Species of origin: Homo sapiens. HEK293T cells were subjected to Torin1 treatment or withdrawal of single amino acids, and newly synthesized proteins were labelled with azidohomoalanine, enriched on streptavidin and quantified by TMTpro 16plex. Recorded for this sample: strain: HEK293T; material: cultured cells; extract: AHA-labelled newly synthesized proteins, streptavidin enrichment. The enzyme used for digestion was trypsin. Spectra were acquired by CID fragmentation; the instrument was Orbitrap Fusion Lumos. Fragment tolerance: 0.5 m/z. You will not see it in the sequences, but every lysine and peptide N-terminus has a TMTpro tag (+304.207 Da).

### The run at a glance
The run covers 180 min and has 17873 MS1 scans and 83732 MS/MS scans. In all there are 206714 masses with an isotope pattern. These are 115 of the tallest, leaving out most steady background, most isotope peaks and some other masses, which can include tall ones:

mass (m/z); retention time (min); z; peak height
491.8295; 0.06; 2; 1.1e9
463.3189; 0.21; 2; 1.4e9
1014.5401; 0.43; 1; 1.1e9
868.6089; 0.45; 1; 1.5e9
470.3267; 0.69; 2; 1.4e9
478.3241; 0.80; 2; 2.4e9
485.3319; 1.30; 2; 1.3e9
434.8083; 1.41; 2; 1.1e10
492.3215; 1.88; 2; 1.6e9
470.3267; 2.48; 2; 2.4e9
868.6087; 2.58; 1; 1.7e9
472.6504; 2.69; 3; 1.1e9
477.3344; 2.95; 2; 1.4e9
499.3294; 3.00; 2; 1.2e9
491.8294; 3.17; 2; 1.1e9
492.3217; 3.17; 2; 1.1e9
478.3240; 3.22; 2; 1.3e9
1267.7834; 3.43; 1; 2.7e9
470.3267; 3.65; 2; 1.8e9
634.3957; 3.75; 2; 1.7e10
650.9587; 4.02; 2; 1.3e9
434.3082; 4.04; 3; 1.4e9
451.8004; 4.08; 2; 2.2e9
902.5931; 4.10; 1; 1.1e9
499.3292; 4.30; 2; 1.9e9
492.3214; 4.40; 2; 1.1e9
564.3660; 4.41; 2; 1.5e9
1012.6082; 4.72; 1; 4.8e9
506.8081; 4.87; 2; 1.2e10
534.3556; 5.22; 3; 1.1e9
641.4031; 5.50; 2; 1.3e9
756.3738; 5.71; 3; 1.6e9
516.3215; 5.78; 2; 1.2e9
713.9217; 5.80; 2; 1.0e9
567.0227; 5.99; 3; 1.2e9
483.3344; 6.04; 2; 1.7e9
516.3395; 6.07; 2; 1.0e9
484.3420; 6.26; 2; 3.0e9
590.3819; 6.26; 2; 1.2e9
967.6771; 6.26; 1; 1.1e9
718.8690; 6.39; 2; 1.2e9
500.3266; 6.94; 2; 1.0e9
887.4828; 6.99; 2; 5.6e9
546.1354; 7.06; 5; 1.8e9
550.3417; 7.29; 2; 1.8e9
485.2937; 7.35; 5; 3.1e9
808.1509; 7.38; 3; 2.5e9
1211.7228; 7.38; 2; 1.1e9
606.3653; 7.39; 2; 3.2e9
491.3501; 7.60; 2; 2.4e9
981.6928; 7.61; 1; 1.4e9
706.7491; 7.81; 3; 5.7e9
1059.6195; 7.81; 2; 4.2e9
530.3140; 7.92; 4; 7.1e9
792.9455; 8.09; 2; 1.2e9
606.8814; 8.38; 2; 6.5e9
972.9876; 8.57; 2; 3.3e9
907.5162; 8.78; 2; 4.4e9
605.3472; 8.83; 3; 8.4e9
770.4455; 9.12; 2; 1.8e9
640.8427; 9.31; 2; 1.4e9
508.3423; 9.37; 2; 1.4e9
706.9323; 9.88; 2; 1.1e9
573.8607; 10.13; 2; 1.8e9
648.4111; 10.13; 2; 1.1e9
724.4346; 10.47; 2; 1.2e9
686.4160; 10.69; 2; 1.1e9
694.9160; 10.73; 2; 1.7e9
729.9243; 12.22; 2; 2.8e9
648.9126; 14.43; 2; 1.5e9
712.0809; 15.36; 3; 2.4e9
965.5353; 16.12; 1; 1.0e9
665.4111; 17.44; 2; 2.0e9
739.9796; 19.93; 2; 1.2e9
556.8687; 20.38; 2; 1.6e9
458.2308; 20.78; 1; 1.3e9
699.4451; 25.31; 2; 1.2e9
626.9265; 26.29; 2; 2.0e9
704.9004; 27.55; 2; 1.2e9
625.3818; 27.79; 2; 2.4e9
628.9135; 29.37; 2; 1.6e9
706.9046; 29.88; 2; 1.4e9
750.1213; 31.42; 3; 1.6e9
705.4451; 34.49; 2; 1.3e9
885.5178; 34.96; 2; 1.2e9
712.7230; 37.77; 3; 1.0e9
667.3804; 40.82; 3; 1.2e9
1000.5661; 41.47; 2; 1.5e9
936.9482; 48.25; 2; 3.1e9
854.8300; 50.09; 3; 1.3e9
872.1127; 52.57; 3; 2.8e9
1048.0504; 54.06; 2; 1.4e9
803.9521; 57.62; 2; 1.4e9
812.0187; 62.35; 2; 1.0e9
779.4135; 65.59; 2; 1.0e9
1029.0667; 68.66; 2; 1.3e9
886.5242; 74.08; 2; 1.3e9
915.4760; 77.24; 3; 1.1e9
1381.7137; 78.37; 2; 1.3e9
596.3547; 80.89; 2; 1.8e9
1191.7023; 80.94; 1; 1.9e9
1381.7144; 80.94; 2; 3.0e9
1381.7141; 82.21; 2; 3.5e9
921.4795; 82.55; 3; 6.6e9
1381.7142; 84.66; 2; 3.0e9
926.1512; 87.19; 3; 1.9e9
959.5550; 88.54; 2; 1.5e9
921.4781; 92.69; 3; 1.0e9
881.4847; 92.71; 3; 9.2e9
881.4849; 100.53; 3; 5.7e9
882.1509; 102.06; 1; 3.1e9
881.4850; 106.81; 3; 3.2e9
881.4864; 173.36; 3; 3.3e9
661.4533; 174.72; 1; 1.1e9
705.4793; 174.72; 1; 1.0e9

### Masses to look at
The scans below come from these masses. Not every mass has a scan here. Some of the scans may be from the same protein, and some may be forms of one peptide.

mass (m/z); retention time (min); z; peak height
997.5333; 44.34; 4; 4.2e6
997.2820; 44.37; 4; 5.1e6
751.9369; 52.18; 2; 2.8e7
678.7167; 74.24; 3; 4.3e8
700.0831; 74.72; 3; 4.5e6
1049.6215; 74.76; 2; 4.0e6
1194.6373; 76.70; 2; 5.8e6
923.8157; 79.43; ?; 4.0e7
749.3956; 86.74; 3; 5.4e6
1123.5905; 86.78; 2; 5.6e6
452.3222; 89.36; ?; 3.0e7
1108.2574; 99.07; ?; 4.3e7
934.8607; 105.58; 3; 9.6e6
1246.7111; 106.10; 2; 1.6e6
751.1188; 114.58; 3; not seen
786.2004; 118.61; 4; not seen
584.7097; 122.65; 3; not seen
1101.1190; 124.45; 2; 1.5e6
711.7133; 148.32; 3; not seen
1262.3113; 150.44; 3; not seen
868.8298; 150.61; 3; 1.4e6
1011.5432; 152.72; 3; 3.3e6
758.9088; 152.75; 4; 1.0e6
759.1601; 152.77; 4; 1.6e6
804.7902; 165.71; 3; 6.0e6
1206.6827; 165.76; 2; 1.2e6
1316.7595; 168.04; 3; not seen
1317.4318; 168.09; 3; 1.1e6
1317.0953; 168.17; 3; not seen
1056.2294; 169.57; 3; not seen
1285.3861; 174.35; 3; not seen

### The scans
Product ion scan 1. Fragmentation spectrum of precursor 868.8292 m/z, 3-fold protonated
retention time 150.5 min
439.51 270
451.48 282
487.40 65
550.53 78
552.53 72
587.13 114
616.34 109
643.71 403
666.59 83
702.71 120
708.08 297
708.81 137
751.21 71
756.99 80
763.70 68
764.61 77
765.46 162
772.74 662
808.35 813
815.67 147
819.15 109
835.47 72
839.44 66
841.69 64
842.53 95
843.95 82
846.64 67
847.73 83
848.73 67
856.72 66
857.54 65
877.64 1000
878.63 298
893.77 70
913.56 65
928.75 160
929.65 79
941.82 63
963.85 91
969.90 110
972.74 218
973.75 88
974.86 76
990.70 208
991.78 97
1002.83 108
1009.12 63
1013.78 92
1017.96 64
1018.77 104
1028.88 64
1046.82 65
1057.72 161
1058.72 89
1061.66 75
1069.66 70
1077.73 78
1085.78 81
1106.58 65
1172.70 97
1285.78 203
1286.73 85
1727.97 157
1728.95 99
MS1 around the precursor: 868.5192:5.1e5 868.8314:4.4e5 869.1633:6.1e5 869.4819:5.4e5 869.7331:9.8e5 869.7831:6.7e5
Labelled peaks: 451.48 y1 | 666.59 y3 | 877.64 y5 | 439.51 y5²⁺ | 990.70 y6 | 1061.66 y7 | 702.71 b5 | 815.67 b6 | 928.75 b7 | 1057.72 b8 | 587.13 b9²⁺ | 1285.78 b10 | 643.71 b10²⁺ | 772.74 b12²⁺ | 808.35 b13²⁺ | 1727.97 b14 | 1013.78 b17²⁺ | 1077.73 b18²⁺ | 972.74 y6-H2O | 708.08 b11²⁺ or y10-H2O²⁺ | 1172.70 b9 or y8-H2O | 878.63 y5 M+1 | 929.65 b7 M+1 | 973.75 y6-H2O M+1 | 991.78 y6 M+1 | 1058.72 b8 M+1 | 1286.73 b10 M+1 | 1728.95 b14 M+1
Possible peptides:
  GLGGILLEDIEEALPNSQK	0.99
Source protein: Transcription initiation factor IIE subunit beta (GTF2E2, P29084)

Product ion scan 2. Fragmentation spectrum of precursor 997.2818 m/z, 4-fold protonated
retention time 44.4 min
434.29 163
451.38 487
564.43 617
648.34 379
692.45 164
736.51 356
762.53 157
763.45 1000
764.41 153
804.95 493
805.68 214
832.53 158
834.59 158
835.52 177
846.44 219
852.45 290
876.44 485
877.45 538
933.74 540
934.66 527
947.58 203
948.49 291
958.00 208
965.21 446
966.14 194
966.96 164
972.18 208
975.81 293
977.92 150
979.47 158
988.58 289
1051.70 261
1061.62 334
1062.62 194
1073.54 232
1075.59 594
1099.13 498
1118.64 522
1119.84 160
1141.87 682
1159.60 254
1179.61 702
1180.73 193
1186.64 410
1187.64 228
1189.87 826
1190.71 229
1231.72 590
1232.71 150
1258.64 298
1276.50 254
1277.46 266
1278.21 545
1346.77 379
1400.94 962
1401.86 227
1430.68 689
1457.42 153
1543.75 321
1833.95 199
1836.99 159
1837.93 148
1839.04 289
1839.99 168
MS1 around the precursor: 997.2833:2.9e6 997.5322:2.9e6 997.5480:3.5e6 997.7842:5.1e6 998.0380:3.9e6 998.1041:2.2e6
Labelled peaks: 451.38 y1 | 564.43 y2 | 692.45 y3 | 763.45 y4 | 834.59 y5 | 947.58 y6 | 804.95 y13²⁺ | 1400.94 y21²⁺ | 1457.42 y22²⁺ | 972.18 y22³⁺ | 434.29 b1 | 877.45 b5 | 1073.54 b7 | 1186.64 b8 | 1189.87 b16²⁺ | 975.81 b22³⁺ | 1051.70 b24³⁺ | 1075.59 b25³⁺ | 1141.87 b27³⁺ | 1179.61 b28³⁺ | 1099.13 b26³⁺ or y16-H2O²⁺ | 764.41 y4 M+1 | 1187.64 b8 M+1
Possible peptides:
  EGEEQPVLPEETESSKPGPSAHDLAAQLK	0.90
Source protein: E3 ubiquitin-protein ligase UBR5 (UBR5, O95071)

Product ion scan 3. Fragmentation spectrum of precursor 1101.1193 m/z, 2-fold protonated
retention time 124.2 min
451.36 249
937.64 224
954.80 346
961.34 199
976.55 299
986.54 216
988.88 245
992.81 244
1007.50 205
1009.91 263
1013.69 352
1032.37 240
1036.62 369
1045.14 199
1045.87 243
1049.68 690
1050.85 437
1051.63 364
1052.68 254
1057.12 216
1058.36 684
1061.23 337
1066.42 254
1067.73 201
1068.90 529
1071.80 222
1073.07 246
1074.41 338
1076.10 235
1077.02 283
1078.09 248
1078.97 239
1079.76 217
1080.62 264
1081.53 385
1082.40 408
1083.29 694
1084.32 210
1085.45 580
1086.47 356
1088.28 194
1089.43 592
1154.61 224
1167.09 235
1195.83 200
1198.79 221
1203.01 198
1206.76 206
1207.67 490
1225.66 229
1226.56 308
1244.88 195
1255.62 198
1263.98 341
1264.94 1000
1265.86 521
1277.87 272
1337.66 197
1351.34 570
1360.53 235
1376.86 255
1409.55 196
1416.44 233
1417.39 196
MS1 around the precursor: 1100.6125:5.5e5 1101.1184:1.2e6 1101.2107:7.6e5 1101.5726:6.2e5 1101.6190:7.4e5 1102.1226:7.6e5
Labelled peaks: 451.36 y1 | 1225.66 y9 | 976.55 b6 | 1206.76 b8
Possible peptides:
  VATWVDETLSSVASK	0.55
  SMPTSGALDRVASATK with an M+1 precursor	0.05
More than one sequence is compatible with the scan.
Source protein: E3 ubiquitin-protein ligase UBR5 (UBR5, O95071), if the peptide is right

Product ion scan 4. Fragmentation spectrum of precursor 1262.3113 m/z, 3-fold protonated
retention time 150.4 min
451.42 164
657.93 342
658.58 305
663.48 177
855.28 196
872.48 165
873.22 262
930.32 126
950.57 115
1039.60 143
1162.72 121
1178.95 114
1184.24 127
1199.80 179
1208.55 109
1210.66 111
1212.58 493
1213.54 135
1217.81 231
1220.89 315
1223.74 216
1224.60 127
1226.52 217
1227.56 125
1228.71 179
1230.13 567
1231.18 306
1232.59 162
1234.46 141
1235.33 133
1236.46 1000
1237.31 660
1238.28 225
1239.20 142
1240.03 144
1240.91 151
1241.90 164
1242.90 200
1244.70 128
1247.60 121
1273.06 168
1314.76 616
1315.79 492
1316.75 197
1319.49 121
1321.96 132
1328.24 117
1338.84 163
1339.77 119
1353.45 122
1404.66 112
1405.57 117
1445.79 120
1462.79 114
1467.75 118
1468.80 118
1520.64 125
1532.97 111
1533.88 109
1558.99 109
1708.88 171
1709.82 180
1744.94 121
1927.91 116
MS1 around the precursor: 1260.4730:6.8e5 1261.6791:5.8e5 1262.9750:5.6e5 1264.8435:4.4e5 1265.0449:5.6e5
Labelled peaks: 451.42 y1 | 663.48 y3 | 950.57 y6 | 1217.81 y9 | 1314.76 y10 | 657.93 y10²⁺ | 1445.79 y11 | 872.48 y14²⁺ | 930.32 y15²⁺ | 1039.60 b6 | 1338.84 b9 | 1467.75 b10 | 1708.88 b12 | 1236.46 b19²⁺ | 1199.80 y9-H2O | 1315.79 y10 M+1 | 1339.77 b9 M+1 | 1468.80 b10 M+1 | 1709.82 b12 M+1
Possible peptides:
  NPVNYFAEVEQIAFDPSNMPPGIEASPDK	0.90
Source protein: Catalase (CAT, P04040)

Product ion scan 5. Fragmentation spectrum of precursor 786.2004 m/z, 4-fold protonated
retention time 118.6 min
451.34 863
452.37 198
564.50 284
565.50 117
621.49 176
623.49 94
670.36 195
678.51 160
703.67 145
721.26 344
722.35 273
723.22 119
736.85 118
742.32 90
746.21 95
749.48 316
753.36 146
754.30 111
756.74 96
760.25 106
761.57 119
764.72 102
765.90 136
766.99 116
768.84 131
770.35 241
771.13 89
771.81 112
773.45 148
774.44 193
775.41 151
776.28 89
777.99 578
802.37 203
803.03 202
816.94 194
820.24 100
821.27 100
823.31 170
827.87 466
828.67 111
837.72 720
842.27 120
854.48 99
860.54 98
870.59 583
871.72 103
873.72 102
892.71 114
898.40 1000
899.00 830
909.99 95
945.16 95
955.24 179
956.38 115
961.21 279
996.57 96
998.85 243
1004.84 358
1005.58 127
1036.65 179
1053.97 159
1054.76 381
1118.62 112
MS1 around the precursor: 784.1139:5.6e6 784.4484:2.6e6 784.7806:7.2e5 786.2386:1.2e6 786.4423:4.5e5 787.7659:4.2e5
Labelled peaks: 451.34 y1 | 564.50 y2 | 842.27 y13²⁺ | 899.00 y14²⁺ | 827.87 b14²⁺ | 773.45 y12²⁺ or a6 | 452.37 y1 M+1 | 565.50 y2 M+1
Possible peptides:
  LVAVGGFSPNVNHGELLNAAIEALK	0.75
Source protein: CDKN2A-interacting protein (CDKN2AIP, Q9NXV6), if the peptide is right

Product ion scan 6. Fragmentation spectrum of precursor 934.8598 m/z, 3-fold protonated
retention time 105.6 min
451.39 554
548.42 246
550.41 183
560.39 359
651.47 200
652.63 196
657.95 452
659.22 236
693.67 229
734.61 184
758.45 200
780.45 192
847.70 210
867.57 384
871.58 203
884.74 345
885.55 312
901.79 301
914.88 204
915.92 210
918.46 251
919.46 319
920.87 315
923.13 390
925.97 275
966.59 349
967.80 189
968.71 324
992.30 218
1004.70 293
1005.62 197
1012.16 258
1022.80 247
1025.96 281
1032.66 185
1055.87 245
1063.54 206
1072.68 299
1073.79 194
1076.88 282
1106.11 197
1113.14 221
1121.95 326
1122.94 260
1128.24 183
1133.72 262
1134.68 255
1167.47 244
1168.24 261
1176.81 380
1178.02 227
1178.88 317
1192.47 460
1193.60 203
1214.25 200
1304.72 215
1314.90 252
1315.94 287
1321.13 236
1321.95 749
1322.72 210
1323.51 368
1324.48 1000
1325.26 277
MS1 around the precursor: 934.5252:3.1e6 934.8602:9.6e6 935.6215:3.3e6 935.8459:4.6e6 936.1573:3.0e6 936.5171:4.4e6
Labelled peaks: 451.39 y1 | 550.41 y2 | 651.47 y3 | 780.45 y4 | 867.57 y5 | 1004.70 y6 | 1133.72 y7 | 1022.80 y15²⁺ | 1121.95 y17²⁺ | 560.39 b3 | 758.45 b5 | 1314.90 b9 | 693.67 b10²⁺ | 1005.62 y6 M+1
Possible peptides:
  ALAPTWEQLALGLEHSETVK with an M+1 precursor	0.25
  ALAPTWEQ(+0.98)LALGLEHSETVK	0.15
Either deamidation, or the instrument picked a heavier isotope.
Source protein: Thioredoxin domain-containing protein 5 (TXNDC5, Q8NBS9), if the peptide is right

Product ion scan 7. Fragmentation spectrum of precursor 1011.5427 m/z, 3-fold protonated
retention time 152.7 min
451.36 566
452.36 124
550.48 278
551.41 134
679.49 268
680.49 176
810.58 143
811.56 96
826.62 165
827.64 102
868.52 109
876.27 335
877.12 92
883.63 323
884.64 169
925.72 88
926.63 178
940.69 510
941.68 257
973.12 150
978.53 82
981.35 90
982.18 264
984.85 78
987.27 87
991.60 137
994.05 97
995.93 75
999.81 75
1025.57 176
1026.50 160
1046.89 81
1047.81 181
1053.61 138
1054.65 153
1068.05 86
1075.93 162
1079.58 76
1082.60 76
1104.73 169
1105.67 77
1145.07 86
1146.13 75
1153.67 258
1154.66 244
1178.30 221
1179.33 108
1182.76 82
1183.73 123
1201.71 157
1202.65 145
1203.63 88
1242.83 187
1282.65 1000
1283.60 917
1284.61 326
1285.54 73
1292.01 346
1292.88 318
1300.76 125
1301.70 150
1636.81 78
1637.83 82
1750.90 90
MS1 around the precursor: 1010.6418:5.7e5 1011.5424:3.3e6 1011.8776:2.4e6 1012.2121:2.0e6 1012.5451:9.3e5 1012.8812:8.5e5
Labelled peaks: 451.36 y1 | 550.48 y2 | 679.49 y3 | 826.62 y4 | 883.63 y5 | 1053.61 y7 | 1182.76 y8 | 876.27 y14²⁺ | 926.63 b5 | 1025.57 b6 | 1082.60 b7 | 1153.67 b8 | 1282.65 b9 | 1636.81 b13 | 1075.93 b18²⁺ | 1292.01 b22²⁺ | 940.69 y6 or y15²⁺ | 452.36 y1 M+1 | 884.64 y5 M+1 | 1283.60 b9 M+1 | 1637.83 b13 M+1
Possible peptides:
  VFMEDVGAEPGSILTELGGFEVK	0.99
Source protein: E3 ubiquitin-protein ligase UBR5 (UBR5, O95071)

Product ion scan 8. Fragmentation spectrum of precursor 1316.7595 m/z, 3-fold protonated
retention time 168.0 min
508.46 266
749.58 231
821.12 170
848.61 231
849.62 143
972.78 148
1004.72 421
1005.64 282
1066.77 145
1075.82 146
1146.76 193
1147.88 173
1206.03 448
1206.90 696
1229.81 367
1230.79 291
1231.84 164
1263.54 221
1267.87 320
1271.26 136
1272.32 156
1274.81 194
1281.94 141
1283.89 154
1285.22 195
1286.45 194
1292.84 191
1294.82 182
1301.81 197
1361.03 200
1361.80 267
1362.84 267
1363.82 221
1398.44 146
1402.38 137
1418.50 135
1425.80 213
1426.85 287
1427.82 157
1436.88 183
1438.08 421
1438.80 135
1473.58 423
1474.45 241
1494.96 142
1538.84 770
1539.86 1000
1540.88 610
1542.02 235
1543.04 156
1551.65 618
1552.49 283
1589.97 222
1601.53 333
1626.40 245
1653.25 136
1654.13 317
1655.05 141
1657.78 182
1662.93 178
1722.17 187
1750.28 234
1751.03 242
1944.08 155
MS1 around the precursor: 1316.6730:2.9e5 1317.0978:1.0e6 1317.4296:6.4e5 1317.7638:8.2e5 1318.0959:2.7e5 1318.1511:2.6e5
Labelled peaks: 508.46 y2 | 749.58 y4 | 848.61 y5 | 1075.82 y7 | 1146.76 y8 | 1274.81 y9 | 1361.80 y10 | 1206.03 y20²⁺ | 1722.17 y30²⁺ | 1004.72 b8 | 1229.81 b10 | 1425.80 b12 | 1538.84 b13 | 849.62 y5 M+1 | 1005.64 b8 M+1 | 1147.88 y8 M+1 | 1230.79 b10 M+1 | 1362.84 y10 M+1
Possible peptides:
  GSGLLGSQPQPVIPASVIPEELISQAQVVLQGK	0.90
Source protein: E3 ubiquitin-protein ligase UBR5 (UBR5, O95071)

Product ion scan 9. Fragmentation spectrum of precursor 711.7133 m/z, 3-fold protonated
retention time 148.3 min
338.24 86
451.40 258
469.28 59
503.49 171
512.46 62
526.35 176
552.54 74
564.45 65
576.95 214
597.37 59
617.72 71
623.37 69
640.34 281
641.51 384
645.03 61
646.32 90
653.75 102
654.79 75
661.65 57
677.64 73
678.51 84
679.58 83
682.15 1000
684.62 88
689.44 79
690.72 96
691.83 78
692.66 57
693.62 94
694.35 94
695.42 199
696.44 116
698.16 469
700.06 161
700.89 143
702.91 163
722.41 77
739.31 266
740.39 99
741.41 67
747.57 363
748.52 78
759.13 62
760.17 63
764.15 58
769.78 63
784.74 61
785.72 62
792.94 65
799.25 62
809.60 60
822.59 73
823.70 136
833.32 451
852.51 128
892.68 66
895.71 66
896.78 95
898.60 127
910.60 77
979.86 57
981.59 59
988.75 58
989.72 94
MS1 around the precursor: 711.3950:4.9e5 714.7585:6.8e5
Labelled peaks: 338.24 y2 | 469.28 y3 | 526.35 y4 | 640.34 y5 | 739.31 y6 | 852.51 y7 | 981.59 y8 | 597.37 b2 | 823.70 b4 | 910.60 b5 | 576.95 b7²⁺ | 641.51 b8²⁺ | 698.16 b9²⁺ | 747.57 b10²⁺ | 833.32 b12²⁺ | 898.60 b13²⁺ | 623.37 y5-NH3 | 722.41 y6-NH3 | 740.39 y6 M+1
Possible peptides:
  EYILSLEELVNGMYR	0.99
Source protein: Glypican-3 (GPC3, P51654)

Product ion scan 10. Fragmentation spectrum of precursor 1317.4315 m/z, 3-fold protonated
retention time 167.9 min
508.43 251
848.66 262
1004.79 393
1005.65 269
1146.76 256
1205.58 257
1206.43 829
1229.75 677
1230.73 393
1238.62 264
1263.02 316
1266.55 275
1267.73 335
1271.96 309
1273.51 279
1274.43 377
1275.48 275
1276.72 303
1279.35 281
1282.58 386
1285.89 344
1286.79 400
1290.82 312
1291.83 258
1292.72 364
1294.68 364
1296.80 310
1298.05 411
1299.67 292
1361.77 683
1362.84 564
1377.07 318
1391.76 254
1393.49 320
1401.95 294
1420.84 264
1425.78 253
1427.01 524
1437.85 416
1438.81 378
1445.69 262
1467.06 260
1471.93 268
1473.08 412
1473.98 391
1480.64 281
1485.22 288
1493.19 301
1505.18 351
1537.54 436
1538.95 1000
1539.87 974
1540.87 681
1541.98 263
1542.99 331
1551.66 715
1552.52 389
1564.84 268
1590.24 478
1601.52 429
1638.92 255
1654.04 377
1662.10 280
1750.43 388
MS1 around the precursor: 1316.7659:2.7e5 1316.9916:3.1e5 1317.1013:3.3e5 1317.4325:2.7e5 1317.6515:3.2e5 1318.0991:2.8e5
Labelled peaks: 508.43 y2 | 848.66 y5 | 1146.76 y8 | 1361.77 y10 | 1205.58 y20²⁺ | 1473.08 y25²⁺ | 1750.43 y31²⁺ | 1004.79 b8 | 1229.75 b10 | 1425.78 b12 | 1538.95 b13 | 1294.68 b23²⁺ | 1401.95 b25²⁺ | 1005.65 b8 M+1 | 1230.73 b10 M+1 | 1362.84 y10 M+1 | 1539.87 b13 M+1
Possible peptides:
  GSGLLGSQPQPVIPASVIPEELISQAQVVLQGK with an M+2 precursor	0.30
  GSGLLGSQ(+0.98)PQPVIPASVIPEELISQAQVVLQGK with an M+1 precursor	0.30
  GSGLLGSQPQ(+0.98)PVIPASVIPEELISQAQVVLQGK with an M+1 precursor	0.20
  GSGLLGSQPQPVIPASVIPEELISQ(+0.98)AQVVLQGK with an M+1 precursor	0.10
Either deamidation, or the instrument picked a heavier isotope.
Source protein: E3 ubiquitin-protein ligase UBR5 (UBR5, O95071)

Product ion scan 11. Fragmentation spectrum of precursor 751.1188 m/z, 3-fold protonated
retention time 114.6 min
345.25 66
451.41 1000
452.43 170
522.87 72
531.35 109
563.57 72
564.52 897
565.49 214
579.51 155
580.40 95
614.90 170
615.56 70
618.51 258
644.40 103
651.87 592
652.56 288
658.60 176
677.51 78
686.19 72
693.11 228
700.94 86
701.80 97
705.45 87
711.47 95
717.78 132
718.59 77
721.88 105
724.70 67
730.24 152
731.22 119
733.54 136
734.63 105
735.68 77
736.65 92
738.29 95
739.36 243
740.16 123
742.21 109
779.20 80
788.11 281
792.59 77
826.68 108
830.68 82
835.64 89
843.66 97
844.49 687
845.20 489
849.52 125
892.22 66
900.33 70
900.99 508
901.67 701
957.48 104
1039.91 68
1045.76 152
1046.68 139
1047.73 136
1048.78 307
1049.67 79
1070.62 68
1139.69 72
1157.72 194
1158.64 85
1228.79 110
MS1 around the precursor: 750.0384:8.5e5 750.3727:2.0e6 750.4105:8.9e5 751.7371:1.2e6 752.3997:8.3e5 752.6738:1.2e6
Labelled peaks: 451.41 y1 | 564.52 y2 | 677.51 y3 | 792.59 y4 | 849.52 y5 | 618.51 b3 | 1157.72 b8 | 579.51 b8²⁺ | 1228.79 b9 | 614.90 b9²⁺ | 658.60 b10²⁺ | 788.11 b13²⁺ | 844.49 b14²⁺ | 900.99 b15²⁺ | 1139.69 b8-H2O | 693.11 b11-H2O²⁺ | 779.20 b13-H2O²⁺ | 835.64 b14-H2O²⁺ | 892.22 b15-H2O²⁺ | 452.43 y1 M+1 | 565.49 y2 M+1 | 1158.64 b8 M+1
Possible peptides:
  VTIPTDLIASSGDIIK	0.99
Source protein: Dystroglycan 1 (DAG1, Q14118)

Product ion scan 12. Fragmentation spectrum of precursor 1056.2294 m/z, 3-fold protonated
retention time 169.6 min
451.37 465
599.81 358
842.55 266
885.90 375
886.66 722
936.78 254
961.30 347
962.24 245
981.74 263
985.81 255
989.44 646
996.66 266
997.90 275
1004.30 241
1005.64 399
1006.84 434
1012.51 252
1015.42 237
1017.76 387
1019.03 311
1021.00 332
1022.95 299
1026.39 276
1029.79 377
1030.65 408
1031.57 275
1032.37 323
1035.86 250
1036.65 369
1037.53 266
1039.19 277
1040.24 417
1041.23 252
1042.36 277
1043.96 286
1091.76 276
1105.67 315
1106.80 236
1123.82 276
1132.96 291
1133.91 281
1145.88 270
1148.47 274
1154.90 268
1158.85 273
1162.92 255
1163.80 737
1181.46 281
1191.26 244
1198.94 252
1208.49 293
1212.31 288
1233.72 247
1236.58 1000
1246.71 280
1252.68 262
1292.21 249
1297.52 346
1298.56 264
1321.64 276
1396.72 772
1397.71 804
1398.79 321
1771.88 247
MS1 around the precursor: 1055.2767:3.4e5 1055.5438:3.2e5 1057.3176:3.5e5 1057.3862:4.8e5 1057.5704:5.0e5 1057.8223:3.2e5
Labelled peaks: 451.37 y1 | 842.55 y4 | 1005.64 y5 | 1246.71 y7 | 885.90 y11²⁺ | 1208.49 y17²⁺ | 1297.52 b9 | 961.30 b14²⁺ | 1017.76 b15²⁺ | 1236.58 b18²⁺ | 1298.56 b9 M+1
Possible peptides:
  AFLDGFNEVVPLQWLQYFDEK	0.99
Source protein: NEDD4-like E3 ubiquitin-protein ligase WWP1 (WWP1, Q9H0M0)

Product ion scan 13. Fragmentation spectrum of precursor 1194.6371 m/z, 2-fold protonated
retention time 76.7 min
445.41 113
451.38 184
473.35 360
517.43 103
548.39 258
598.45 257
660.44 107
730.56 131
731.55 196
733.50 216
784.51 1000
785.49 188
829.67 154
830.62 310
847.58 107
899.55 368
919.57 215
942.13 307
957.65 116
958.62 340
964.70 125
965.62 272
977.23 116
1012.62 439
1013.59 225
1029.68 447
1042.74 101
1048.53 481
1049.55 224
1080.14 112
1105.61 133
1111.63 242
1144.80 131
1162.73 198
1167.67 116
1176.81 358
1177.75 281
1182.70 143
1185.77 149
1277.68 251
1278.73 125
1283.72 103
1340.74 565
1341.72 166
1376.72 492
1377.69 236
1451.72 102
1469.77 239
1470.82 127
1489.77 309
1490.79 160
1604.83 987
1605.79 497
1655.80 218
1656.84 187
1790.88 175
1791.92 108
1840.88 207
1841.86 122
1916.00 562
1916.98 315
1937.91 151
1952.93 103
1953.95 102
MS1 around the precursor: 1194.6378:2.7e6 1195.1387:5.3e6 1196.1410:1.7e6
Labelled peaks: 451.38 y1 | 548.39 y2 | 1167.67 y8 | 847.58 b5 | 1840.88 b14 | 1937.91 b15 | 965.62 y6-NH3 | 1185.77 parent-H2O²⁺ | 1841.86 b14 M+1
Possible peptides:
  SLLNDVQFGQFGDDPK	0.70
Source protein: Cyclin-K (CCNK, O75909), if the peptide is right

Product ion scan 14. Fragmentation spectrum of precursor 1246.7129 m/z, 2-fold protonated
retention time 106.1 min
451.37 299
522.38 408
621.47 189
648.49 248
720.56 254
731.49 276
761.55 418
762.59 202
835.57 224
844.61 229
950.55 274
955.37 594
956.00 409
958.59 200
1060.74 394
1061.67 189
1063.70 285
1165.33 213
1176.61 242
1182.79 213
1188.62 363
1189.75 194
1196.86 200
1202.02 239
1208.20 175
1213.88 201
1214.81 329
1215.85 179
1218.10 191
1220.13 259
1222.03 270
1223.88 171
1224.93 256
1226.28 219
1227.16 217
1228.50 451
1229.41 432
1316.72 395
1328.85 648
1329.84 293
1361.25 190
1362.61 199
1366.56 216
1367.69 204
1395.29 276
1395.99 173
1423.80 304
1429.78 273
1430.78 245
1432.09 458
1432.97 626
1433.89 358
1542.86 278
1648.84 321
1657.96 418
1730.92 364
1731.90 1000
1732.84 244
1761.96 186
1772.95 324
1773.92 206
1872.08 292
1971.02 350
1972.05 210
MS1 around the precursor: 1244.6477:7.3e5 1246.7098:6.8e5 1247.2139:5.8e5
Labelled peaks: 451.37 y1 | 522.38 y2 | 621.47 y3 | 720.56 y4 | 835.57 y5 | 950.55 y6 | 1063.70 y7 | 1176.61 y8 | 1648.84 y12 | 1761.96 y13 | 731.49 b4 | 844.61 b5 | 958.59 b6 | 1188.62 b8 | 1316.72 b9 | 1429.78 b10 | 1542.86 b11 | 1657.96 b12 | 1772.95 b13 | 1971.02 b15 | 1872.08 b14 or y14-H2O | 1189.75 b8 M+1 | 1430.78 b10 M+1 | 1773.92 b13 M+1 | 1972.05 b15 M+1
Possible peptides:
  VQAQLNTEQLLDDVVAK	0.99
Source protein: UAP56-interacting factor (FYTTD1, Q96QD9)

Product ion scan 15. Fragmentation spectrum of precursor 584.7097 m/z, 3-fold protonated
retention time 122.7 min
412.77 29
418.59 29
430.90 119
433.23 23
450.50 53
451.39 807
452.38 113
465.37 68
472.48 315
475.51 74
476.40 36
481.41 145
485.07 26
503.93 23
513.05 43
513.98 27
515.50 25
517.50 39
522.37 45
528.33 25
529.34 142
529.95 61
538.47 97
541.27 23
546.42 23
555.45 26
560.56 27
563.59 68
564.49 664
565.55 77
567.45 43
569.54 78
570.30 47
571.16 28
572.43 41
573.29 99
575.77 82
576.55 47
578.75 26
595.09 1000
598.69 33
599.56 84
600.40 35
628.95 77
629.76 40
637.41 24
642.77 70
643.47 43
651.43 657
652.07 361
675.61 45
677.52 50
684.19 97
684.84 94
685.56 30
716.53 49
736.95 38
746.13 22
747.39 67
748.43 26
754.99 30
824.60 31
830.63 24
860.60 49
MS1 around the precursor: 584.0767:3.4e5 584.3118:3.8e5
Labelled peaks: 451.39 y1 | 564.49 y2 | 677.52 y3 | 517.50 b2 | 860.60 b5 | 430.90 b5²⁺ | 481.41 b6²⁺ | 538.47 b7²⁺ | 595.09 b8²⁺ | 651.43 b9²⁺ | 472.48 b6-H2O²⁺ | 529.34 b7-H2O²⁺ | 452.38 y1 M+1 | 565.55 y2 M+1
Possible peptides:
  LVTELTNLIK	0.99
Source protein: Structural maintenance of chromosomes protein 5 (SMC5, Q8IY18)

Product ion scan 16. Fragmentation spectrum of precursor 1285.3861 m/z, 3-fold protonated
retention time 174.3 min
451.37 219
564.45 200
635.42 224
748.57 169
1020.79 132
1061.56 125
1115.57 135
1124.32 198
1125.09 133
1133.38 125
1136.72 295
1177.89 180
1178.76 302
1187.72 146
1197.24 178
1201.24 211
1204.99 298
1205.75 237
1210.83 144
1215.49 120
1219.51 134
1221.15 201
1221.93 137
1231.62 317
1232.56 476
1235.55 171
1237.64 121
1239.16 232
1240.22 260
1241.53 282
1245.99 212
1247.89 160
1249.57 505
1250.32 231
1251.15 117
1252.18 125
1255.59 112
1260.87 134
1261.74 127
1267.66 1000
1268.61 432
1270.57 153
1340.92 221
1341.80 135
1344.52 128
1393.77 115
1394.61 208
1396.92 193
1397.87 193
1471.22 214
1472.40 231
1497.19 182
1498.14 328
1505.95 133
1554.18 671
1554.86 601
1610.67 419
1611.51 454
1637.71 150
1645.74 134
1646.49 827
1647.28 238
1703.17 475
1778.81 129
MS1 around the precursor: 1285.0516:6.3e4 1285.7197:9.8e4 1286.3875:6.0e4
Labelled peaks: 451.37 y1 | 564.45 y2 | 635.42 y3 | 748.57 y4 | 1061.56 y7 | 1231.62 y21²⁺ | 1393.77 b9 | 1778.81 b13 | 1340.92 b22²⁺ | 1497.19 b25²⁺ | 1554.18 b26²⁺ | 1610.67 b27²⁺ | 1645.74 b28²⁺ | 1115.57 b7-H2O
Possible peptides:
  MLENIIDLFN(+0.98)QAAGDAISDMLVIEAILALK	0.35
  MLENIIDLFNQ(+0.98)AAGDAISDMLVIEAILALK	0.35
  MLEN(+0.98)IIDLFNQAAGDAISDMLVIEAILALK	0.05
The fragments leave the site open.
Source protein: Phosphoacetylglucosamine mutase (PGM3, O95394), if the peptide is right

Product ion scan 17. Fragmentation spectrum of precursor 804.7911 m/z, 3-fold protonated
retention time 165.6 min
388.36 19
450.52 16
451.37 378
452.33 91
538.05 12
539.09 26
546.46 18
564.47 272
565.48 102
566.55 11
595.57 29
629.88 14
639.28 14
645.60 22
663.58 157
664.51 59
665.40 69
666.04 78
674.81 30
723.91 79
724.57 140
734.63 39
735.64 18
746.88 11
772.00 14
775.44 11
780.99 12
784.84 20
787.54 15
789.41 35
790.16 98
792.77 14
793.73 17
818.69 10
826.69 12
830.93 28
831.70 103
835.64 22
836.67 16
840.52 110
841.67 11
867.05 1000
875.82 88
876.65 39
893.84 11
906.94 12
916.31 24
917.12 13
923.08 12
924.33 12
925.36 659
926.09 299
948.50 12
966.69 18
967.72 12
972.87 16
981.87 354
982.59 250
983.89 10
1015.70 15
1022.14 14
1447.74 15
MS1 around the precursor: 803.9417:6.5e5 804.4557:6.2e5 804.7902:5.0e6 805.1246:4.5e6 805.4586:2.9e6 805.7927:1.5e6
Labelled peaks: 451.37 y1 | 564.47 y2 | 663.58 y3 | 734.63 y4 | 835.64 y5 | 790.16 y12²⁺ | 539.09 b7²⁺ | 595.57 b8²⁺ | 674.81 b10²⁺ | 723.91 b11²⁺ | 789.41 b12²⁺ | 875.82 b14²⁺ | 925.36 b15²⁺ | 981.87 b16²⁺ | 645.60 y3-H2O | 665.40 b10-H2O²⁺ | 830.93 b13-H2O²⁺ | 916.31 b15-H2O²⁺ | 452.33 y1 M+1 | 565.48 y2 M+1 | 664.51 y3 M+1 | 735.64 y4 M+1
Possible peptides:
  DTTPDELLSAVMTAVLK	0.90
Source protein: 3-ketoacyl-CoA thiolase, peroxisomal (ACAA1, P09110)

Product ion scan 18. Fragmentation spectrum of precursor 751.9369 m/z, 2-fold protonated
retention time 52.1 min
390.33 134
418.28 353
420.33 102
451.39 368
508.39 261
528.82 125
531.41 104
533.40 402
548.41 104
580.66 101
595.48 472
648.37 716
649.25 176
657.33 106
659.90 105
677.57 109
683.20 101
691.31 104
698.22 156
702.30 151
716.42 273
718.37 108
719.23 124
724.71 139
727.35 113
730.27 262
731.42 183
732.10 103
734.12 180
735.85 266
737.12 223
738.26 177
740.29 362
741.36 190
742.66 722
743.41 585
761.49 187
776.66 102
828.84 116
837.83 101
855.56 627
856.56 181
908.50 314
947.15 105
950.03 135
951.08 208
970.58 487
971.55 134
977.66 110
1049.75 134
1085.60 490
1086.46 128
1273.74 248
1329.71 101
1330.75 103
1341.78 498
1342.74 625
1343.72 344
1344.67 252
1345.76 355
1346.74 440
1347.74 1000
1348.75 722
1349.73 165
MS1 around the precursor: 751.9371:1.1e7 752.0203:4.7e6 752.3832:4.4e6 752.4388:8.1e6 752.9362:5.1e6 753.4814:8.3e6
Labelled peaks: 451.39 y1 | 508.39 y2 | 595.48 y3 | 855.56 y5 | 970.58 y6 | 1085.60 y7 | 418.28 b1 | 533.40 b2 | 648.37 b3 | 761.49 b4 | 908.50 b5 | 977.66 b6-H2O | 390.33 a1 | 649.25 b3 M+1 | 856.56 y5 M+1 | 971.55 y6 M+1 | 1086.46 y7 M+1
Possible peptides:
  IDDLFSGK	0.99
Source protein: CD81 antigen (CD81, P60033)

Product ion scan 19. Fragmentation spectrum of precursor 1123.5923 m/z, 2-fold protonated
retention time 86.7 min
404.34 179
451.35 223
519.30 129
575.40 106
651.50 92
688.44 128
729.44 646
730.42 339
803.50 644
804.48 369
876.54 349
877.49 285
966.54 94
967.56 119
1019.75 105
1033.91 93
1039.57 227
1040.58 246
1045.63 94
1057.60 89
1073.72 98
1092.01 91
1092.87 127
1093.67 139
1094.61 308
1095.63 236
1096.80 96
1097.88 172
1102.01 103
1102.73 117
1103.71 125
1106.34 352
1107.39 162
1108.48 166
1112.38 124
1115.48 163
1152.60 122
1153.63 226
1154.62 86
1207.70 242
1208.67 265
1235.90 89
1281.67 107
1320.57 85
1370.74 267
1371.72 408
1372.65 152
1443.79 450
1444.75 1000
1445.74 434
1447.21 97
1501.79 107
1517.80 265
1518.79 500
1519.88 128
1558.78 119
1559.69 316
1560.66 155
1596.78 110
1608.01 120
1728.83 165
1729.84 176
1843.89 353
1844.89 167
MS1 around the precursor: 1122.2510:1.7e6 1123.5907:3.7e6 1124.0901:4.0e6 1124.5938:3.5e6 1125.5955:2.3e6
Labelled peaks: 519.30 y4 | 729.44 y6 | 876.54 y7 | 1039.57 y8 | 1152.60 y9 | 1443.79 y11 | 1558.78 y12 | 1728.83 y14 | 404.34 b1 | 575.40 b3 | 688.44 b4 | 803.50 b5 | 966.54 b6 | 1094.61 b7 | 1207.70 b8 | 1370.74 b9 | 1517.80 b10 | 1596.78 b11-H2O | 730.42 y6 M+1 | 804.48 b5 M+1 | 1095.63 b7 M+1 | 1729.84 y14 M+1
Possible peptides:
  VNGIDYQLYFPITQDR	0.99
Source protein: Small ribosomal subunit protein uS9m (MRPS9, P82933)

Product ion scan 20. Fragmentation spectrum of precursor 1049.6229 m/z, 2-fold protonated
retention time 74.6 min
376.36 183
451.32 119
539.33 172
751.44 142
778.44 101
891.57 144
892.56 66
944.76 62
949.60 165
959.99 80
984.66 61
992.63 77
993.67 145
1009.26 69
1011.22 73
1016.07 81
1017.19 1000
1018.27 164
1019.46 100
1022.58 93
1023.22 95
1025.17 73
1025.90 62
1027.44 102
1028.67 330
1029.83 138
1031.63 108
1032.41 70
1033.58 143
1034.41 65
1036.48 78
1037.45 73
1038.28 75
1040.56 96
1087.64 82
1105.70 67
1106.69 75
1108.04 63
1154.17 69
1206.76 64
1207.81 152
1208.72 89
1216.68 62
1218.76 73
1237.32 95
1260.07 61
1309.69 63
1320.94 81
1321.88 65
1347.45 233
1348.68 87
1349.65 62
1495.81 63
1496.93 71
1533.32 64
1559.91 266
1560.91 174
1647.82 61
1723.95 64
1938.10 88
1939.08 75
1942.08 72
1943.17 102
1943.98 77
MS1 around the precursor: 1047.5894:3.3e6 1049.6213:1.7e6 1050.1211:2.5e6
Labelled peaks: 451.32 y1 | 751.44 y4 | 993.67 y6 | 1106.69 y7 | 1207.81 y8 | 1320.94 y9 | 1559.91 y12 | 376.36 b1 | 539.33 b2 | 778.44 b5 | 891.57 b6 | 992.63 b7 | 1105.70 b8 | 1218.76 b9 | 1647.82 b13 | 1087.64 b8-H2O | 1040.56 parent-H2O²⁺ | 892.56 b6 M+1 | 1208.72 y8 M+1 | 1321.88 y9 M+1 | 1560.91 y12 M+1
Possible peptides:
  AYPAAITILETAQK	0.99
Source protein: E3 ubiquitin-protein ligase UBR5 (UBR5, O95071)

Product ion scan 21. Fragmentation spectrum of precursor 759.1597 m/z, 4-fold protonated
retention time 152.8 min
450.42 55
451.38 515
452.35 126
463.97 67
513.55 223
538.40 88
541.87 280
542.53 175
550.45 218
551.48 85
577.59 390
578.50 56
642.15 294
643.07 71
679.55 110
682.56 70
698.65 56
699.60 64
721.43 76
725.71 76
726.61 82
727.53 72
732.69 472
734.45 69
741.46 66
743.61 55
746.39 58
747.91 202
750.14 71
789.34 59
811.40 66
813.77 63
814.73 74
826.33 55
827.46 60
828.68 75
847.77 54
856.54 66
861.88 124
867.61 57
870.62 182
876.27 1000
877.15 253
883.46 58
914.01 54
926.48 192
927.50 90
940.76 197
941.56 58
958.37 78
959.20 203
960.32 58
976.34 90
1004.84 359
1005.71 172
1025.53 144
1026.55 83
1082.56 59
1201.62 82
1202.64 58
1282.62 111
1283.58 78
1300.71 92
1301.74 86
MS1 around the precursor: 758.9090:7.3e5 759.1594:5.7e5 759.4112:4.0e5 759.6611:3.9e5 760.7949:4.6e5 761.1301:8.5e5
Labelled peaks: 451.38 y1 | 550.45 y2 | 679.55 y3 | 883.46 y5 | 827.46 y13²⁺ | 876.27 y14²⁺ | 976.34 y16²⁺ | 1004.84 y17²⁺ | 682.56 b3 | 811.40 b4 | 926.48 b5 | 1025.53 b6 | 513.55 b6²⁺ | 1082.56 b7 | 541.87 b7²⁺ | 577.59 b8²⁺ | 1282.62 b9 | 940.76 y15²⁺ or y6 | 452.35 y1 M+1 | 927.50 b5 M+1 | 1026.55 b6 M+1 | 1283.58 b9 M+1
Possible peptides:
  VFMEDVGAEPGSILTELGGFEVK with an M+1 precursor	0.99
Source protein: E3 ubiquitin-protein ligase UBR5 (UBR5, O95071)

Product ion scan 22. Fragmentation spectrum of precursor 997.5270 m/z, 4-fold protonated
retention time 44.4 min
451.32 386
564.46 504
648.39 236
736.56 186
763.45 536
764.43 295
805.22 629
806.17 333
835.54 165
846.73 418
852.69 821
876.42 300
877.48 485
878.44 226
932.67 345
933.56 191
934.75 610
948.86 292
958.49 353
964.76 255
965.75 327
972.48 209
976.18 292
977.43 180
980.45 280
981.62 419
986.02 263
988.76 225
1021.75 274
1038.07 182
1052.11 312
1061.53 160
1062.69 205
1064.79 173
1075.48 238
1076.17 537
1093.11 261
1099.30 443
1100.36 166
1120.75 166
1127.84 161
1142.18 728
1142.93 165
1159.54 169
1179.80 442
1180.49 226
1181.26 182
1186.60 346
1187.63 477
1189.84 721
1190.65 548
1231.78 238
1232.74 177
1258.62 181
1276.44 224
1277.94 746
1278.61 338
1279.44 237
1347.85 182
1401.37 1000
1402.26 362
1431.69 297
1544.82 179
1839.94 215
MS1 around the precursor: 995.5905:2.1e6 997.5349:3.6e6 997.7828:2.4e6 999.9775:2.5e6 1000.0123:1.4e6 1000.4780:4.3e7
Relative to scan 2, the neutral mass is about 0.98 Da heavier. Shared peaks include scan 2's b16²⁺, b25³⁺, b27³⁺, b28³⁺, y1, y2, y21²⁺ and y22³⁺.
Labelled peaks: 451.32 y1 | 564.46 y2 | 835.54 y5 | 948.86 y6 | 1021.75 y14²⁺ | 1401.37 y21²⁺ | 934.75 y21³⁺ | 972.48 y22³⁺ | 877.48 b5 | 1186.60 b8 | 1189.84 b16²⁺ | 1075.48 b25³⁺ | 1099.30 b26³⁺ | 1142.18 b27³⁺ | 1179.80 b28³⁺ | 964.76 b15-H2O²⁺ | 878.44 b5 M+1
Possible peptides:
  EGEEQPVLPEETESSKPGPSAHDLAAQ(+0.98)LK	0.60
  EGEEQPVLPEETESSKPGPSAHDLAAQLK with an M+1 precursor	0.10
  EGEEQ(+0.98)PVLPEETESSKPGPSAHDLAAQLK	0.05
Source protein: E3 ubiquitin-protein ligase UBR5 (UBR5, O95071), if the peptide is right

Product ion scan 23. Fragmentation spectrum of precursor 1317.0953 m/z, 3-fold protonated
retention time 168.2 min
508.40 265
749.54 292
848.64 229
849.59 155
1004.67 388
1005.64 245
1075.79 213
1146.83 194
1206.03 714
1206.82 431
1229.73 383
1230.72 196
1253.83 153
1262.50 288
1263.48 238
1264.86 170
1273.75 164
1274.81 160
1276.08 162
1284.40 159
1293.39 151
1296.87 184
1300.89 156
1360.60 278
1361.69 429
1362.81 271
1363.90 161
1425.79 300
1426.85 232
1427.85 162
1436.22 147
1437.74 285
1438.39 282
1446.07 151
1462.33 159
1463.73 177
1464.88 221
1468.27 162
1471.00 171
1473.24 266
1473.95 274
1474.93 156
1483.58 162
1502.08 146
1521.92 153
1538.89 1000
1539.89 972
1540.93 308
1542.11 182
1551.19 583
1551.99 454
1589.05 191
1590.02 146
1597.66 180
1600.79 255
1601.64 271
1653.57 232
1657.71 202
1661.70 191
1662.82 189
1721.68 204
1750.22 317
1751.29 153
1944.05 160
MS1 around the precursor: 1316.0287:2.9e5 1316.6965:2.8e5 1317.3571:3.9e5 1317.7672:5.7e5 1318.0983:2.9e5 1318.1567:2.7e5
Labelled peaks: 508.40 y2 | 749.54 y4 | 848.64 y5 | 1075.79 y7 | 1146.83 y8 | 1362.81 y10 | 1589.05 y12 | 1944.05 y15 | 1206.03 y20²⁺ | 1473.24 y25²⁺ | 1004.67 b8 | 1229.73 b10 | 1425.79 b12 | 1538.89 b13 | 1437.74 b26²⁺ | 1502.08 b27²⁺ | 1551.19 b28²⁺ | 1657.71 b30²⁺ | 1721.68 b31²⁺ | 1750.22 b32²⁺ | 1253.83 y21-H2O²⁺ | 1521.92 b13-NH3 | 849.59 y5 M+1 | 1005.64 b8 M+1 | 1230.72 b10 M+1 | 1363.90 y10 M+1 | 1426.85 b12 M+1 | 1539.89 b13 M+1 | 1590.02 y12 M+1
Possible peptides:
  GSGLLGSQPQPVIPASVIPEELISQ(+0.98)AQVVLQGK	0.15
  GSGLLGSQPQ(+0.98)PVIPASVIPEELISQAQVVLQGK	0.15
  GSGLLGSQPQPVIPASVIPEELISQAQVVLQGK with an M+1 precursor	0.10
  GSGLLGSQ(+0.98)PQPVIPASVIPEELISQAQVVLQGK	0.05
Source protein: E3 ubiquitin-protein ligase UBR5 (UBR5, O95071), if the peptide is right

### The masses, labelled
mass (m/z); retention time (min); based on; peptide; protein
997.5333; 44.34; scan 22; EGEEQPVLPEETESSKPGPSAHDLAAQ(+0.98)LK (uncertain); UBR5, if the peptide is right
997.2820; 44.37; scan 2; EGEEQPVLPEETESSKPGPSAHDLAAQLK; UBR5
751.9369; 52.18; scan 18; IDDLFSGK; CD81
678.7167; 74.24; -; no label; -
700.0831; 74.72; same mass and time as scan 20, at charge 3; AYPAAITILETAQK; UBR5
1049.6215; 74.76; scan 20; AYPAAITILETAQK; UBR5
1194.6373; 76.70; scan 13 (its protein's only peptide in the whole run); SLLNDVQFGQFGDDPK (uncertain); CCNK, if the peptide is right (rests on one peptide)
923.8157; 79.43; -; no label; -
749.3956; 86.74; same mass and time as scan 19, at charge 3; VNGIDYQLYFPITQDR; MRPS9
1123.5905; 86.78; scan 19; VNGIDYQLYFPITQDR; MRPS9
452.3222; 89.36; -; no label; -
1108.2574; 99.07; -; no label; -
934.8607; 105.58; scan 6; ALAPTWEQLALGLEHSETVK with an M+1 precursor (only a guess); TXNDC5, if the peptide is right
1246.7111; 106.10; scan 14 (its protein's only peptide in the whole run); VQAQLNTEQLLDDVVAK; FYTTD1 (rests on one peptide)
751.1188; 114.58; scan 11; VTIPTDLIASSGDIIK; DAG1
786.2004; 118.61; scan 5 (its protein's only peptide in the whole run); LVAVGGFSPNVNHGELLNAAIEALK (uncertain); CDKN2AIP, if the peptide is right (rests on one peptide)
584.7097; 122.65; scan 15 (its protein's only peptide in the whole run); LVTELTNLIK; SMC5 (rests on one peptide)
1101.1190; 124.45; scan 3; VATWVDETLSSVASK (uncertain); UBR5, if the peptide is right
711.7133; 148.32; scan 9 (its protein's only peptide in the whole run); EYILSLEELVNGMYR; GPC3 (rests on one peptide)
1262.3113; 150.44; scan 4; NPVNYFAEVEQIAFDPSNMPPGIEASPDK; CAT
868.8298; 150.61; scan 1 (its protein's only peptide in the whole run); GLGGILLEDIEEALPNSQK; GTF2E2 (rests on one peptide)
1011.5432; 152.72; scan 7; VFMEDVGAEPGSILTELGGFEVK; UBR5
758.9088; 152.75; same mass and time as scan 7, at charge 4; VFMEDVGAEPGSILTELGGFEVK; UBR5
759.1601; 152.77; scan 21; VFMEDVGAEPGSILTELGGFEVK with an M+1 precursor; UBR5
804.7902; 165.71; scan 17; DTTPDELLSAVMTAVLK; ACAA1
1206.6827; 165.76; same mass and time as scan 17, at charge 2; DTTPDELLSAVMTAVLK; ACAA1
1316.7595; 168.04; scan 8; GSGLLGSQPQPVIPASVIPEELISQAQVVLQGK; UBR5
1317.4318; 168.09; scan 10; GSGLLGSQPQPVIPASVIPEELISQAQVVLQGK with an M+2 precursor (uncertain); UBR5
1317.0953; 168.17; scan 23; GSGLLGSQPQPVIPASVIPEELISQ(+0.98)AQVVLQGK (only a guess); UBR5, if the peptide is right
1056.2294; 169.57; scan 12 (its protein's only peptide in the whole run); AFLDGFNEVVPLQWLQYFDEK; WWP1 (rests on one peptide)
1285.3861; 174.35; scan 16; MLENIIDLFN(+0.98)QAAGDAISDMLVIEAILALK (only a guess); PGM3, if the peptide is right

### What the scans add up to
- Scans 2, 7, 8, 10, 20 and 21: 4 peptides of E3 ubiquitin-protein ligase UBR5 (UBR5, O95071). These scans cover residues 168-200, 1125-1138, 2121-2149 and 2199-2221 of its 2799 residues. Scans 3, 22 and 23 may belong here too.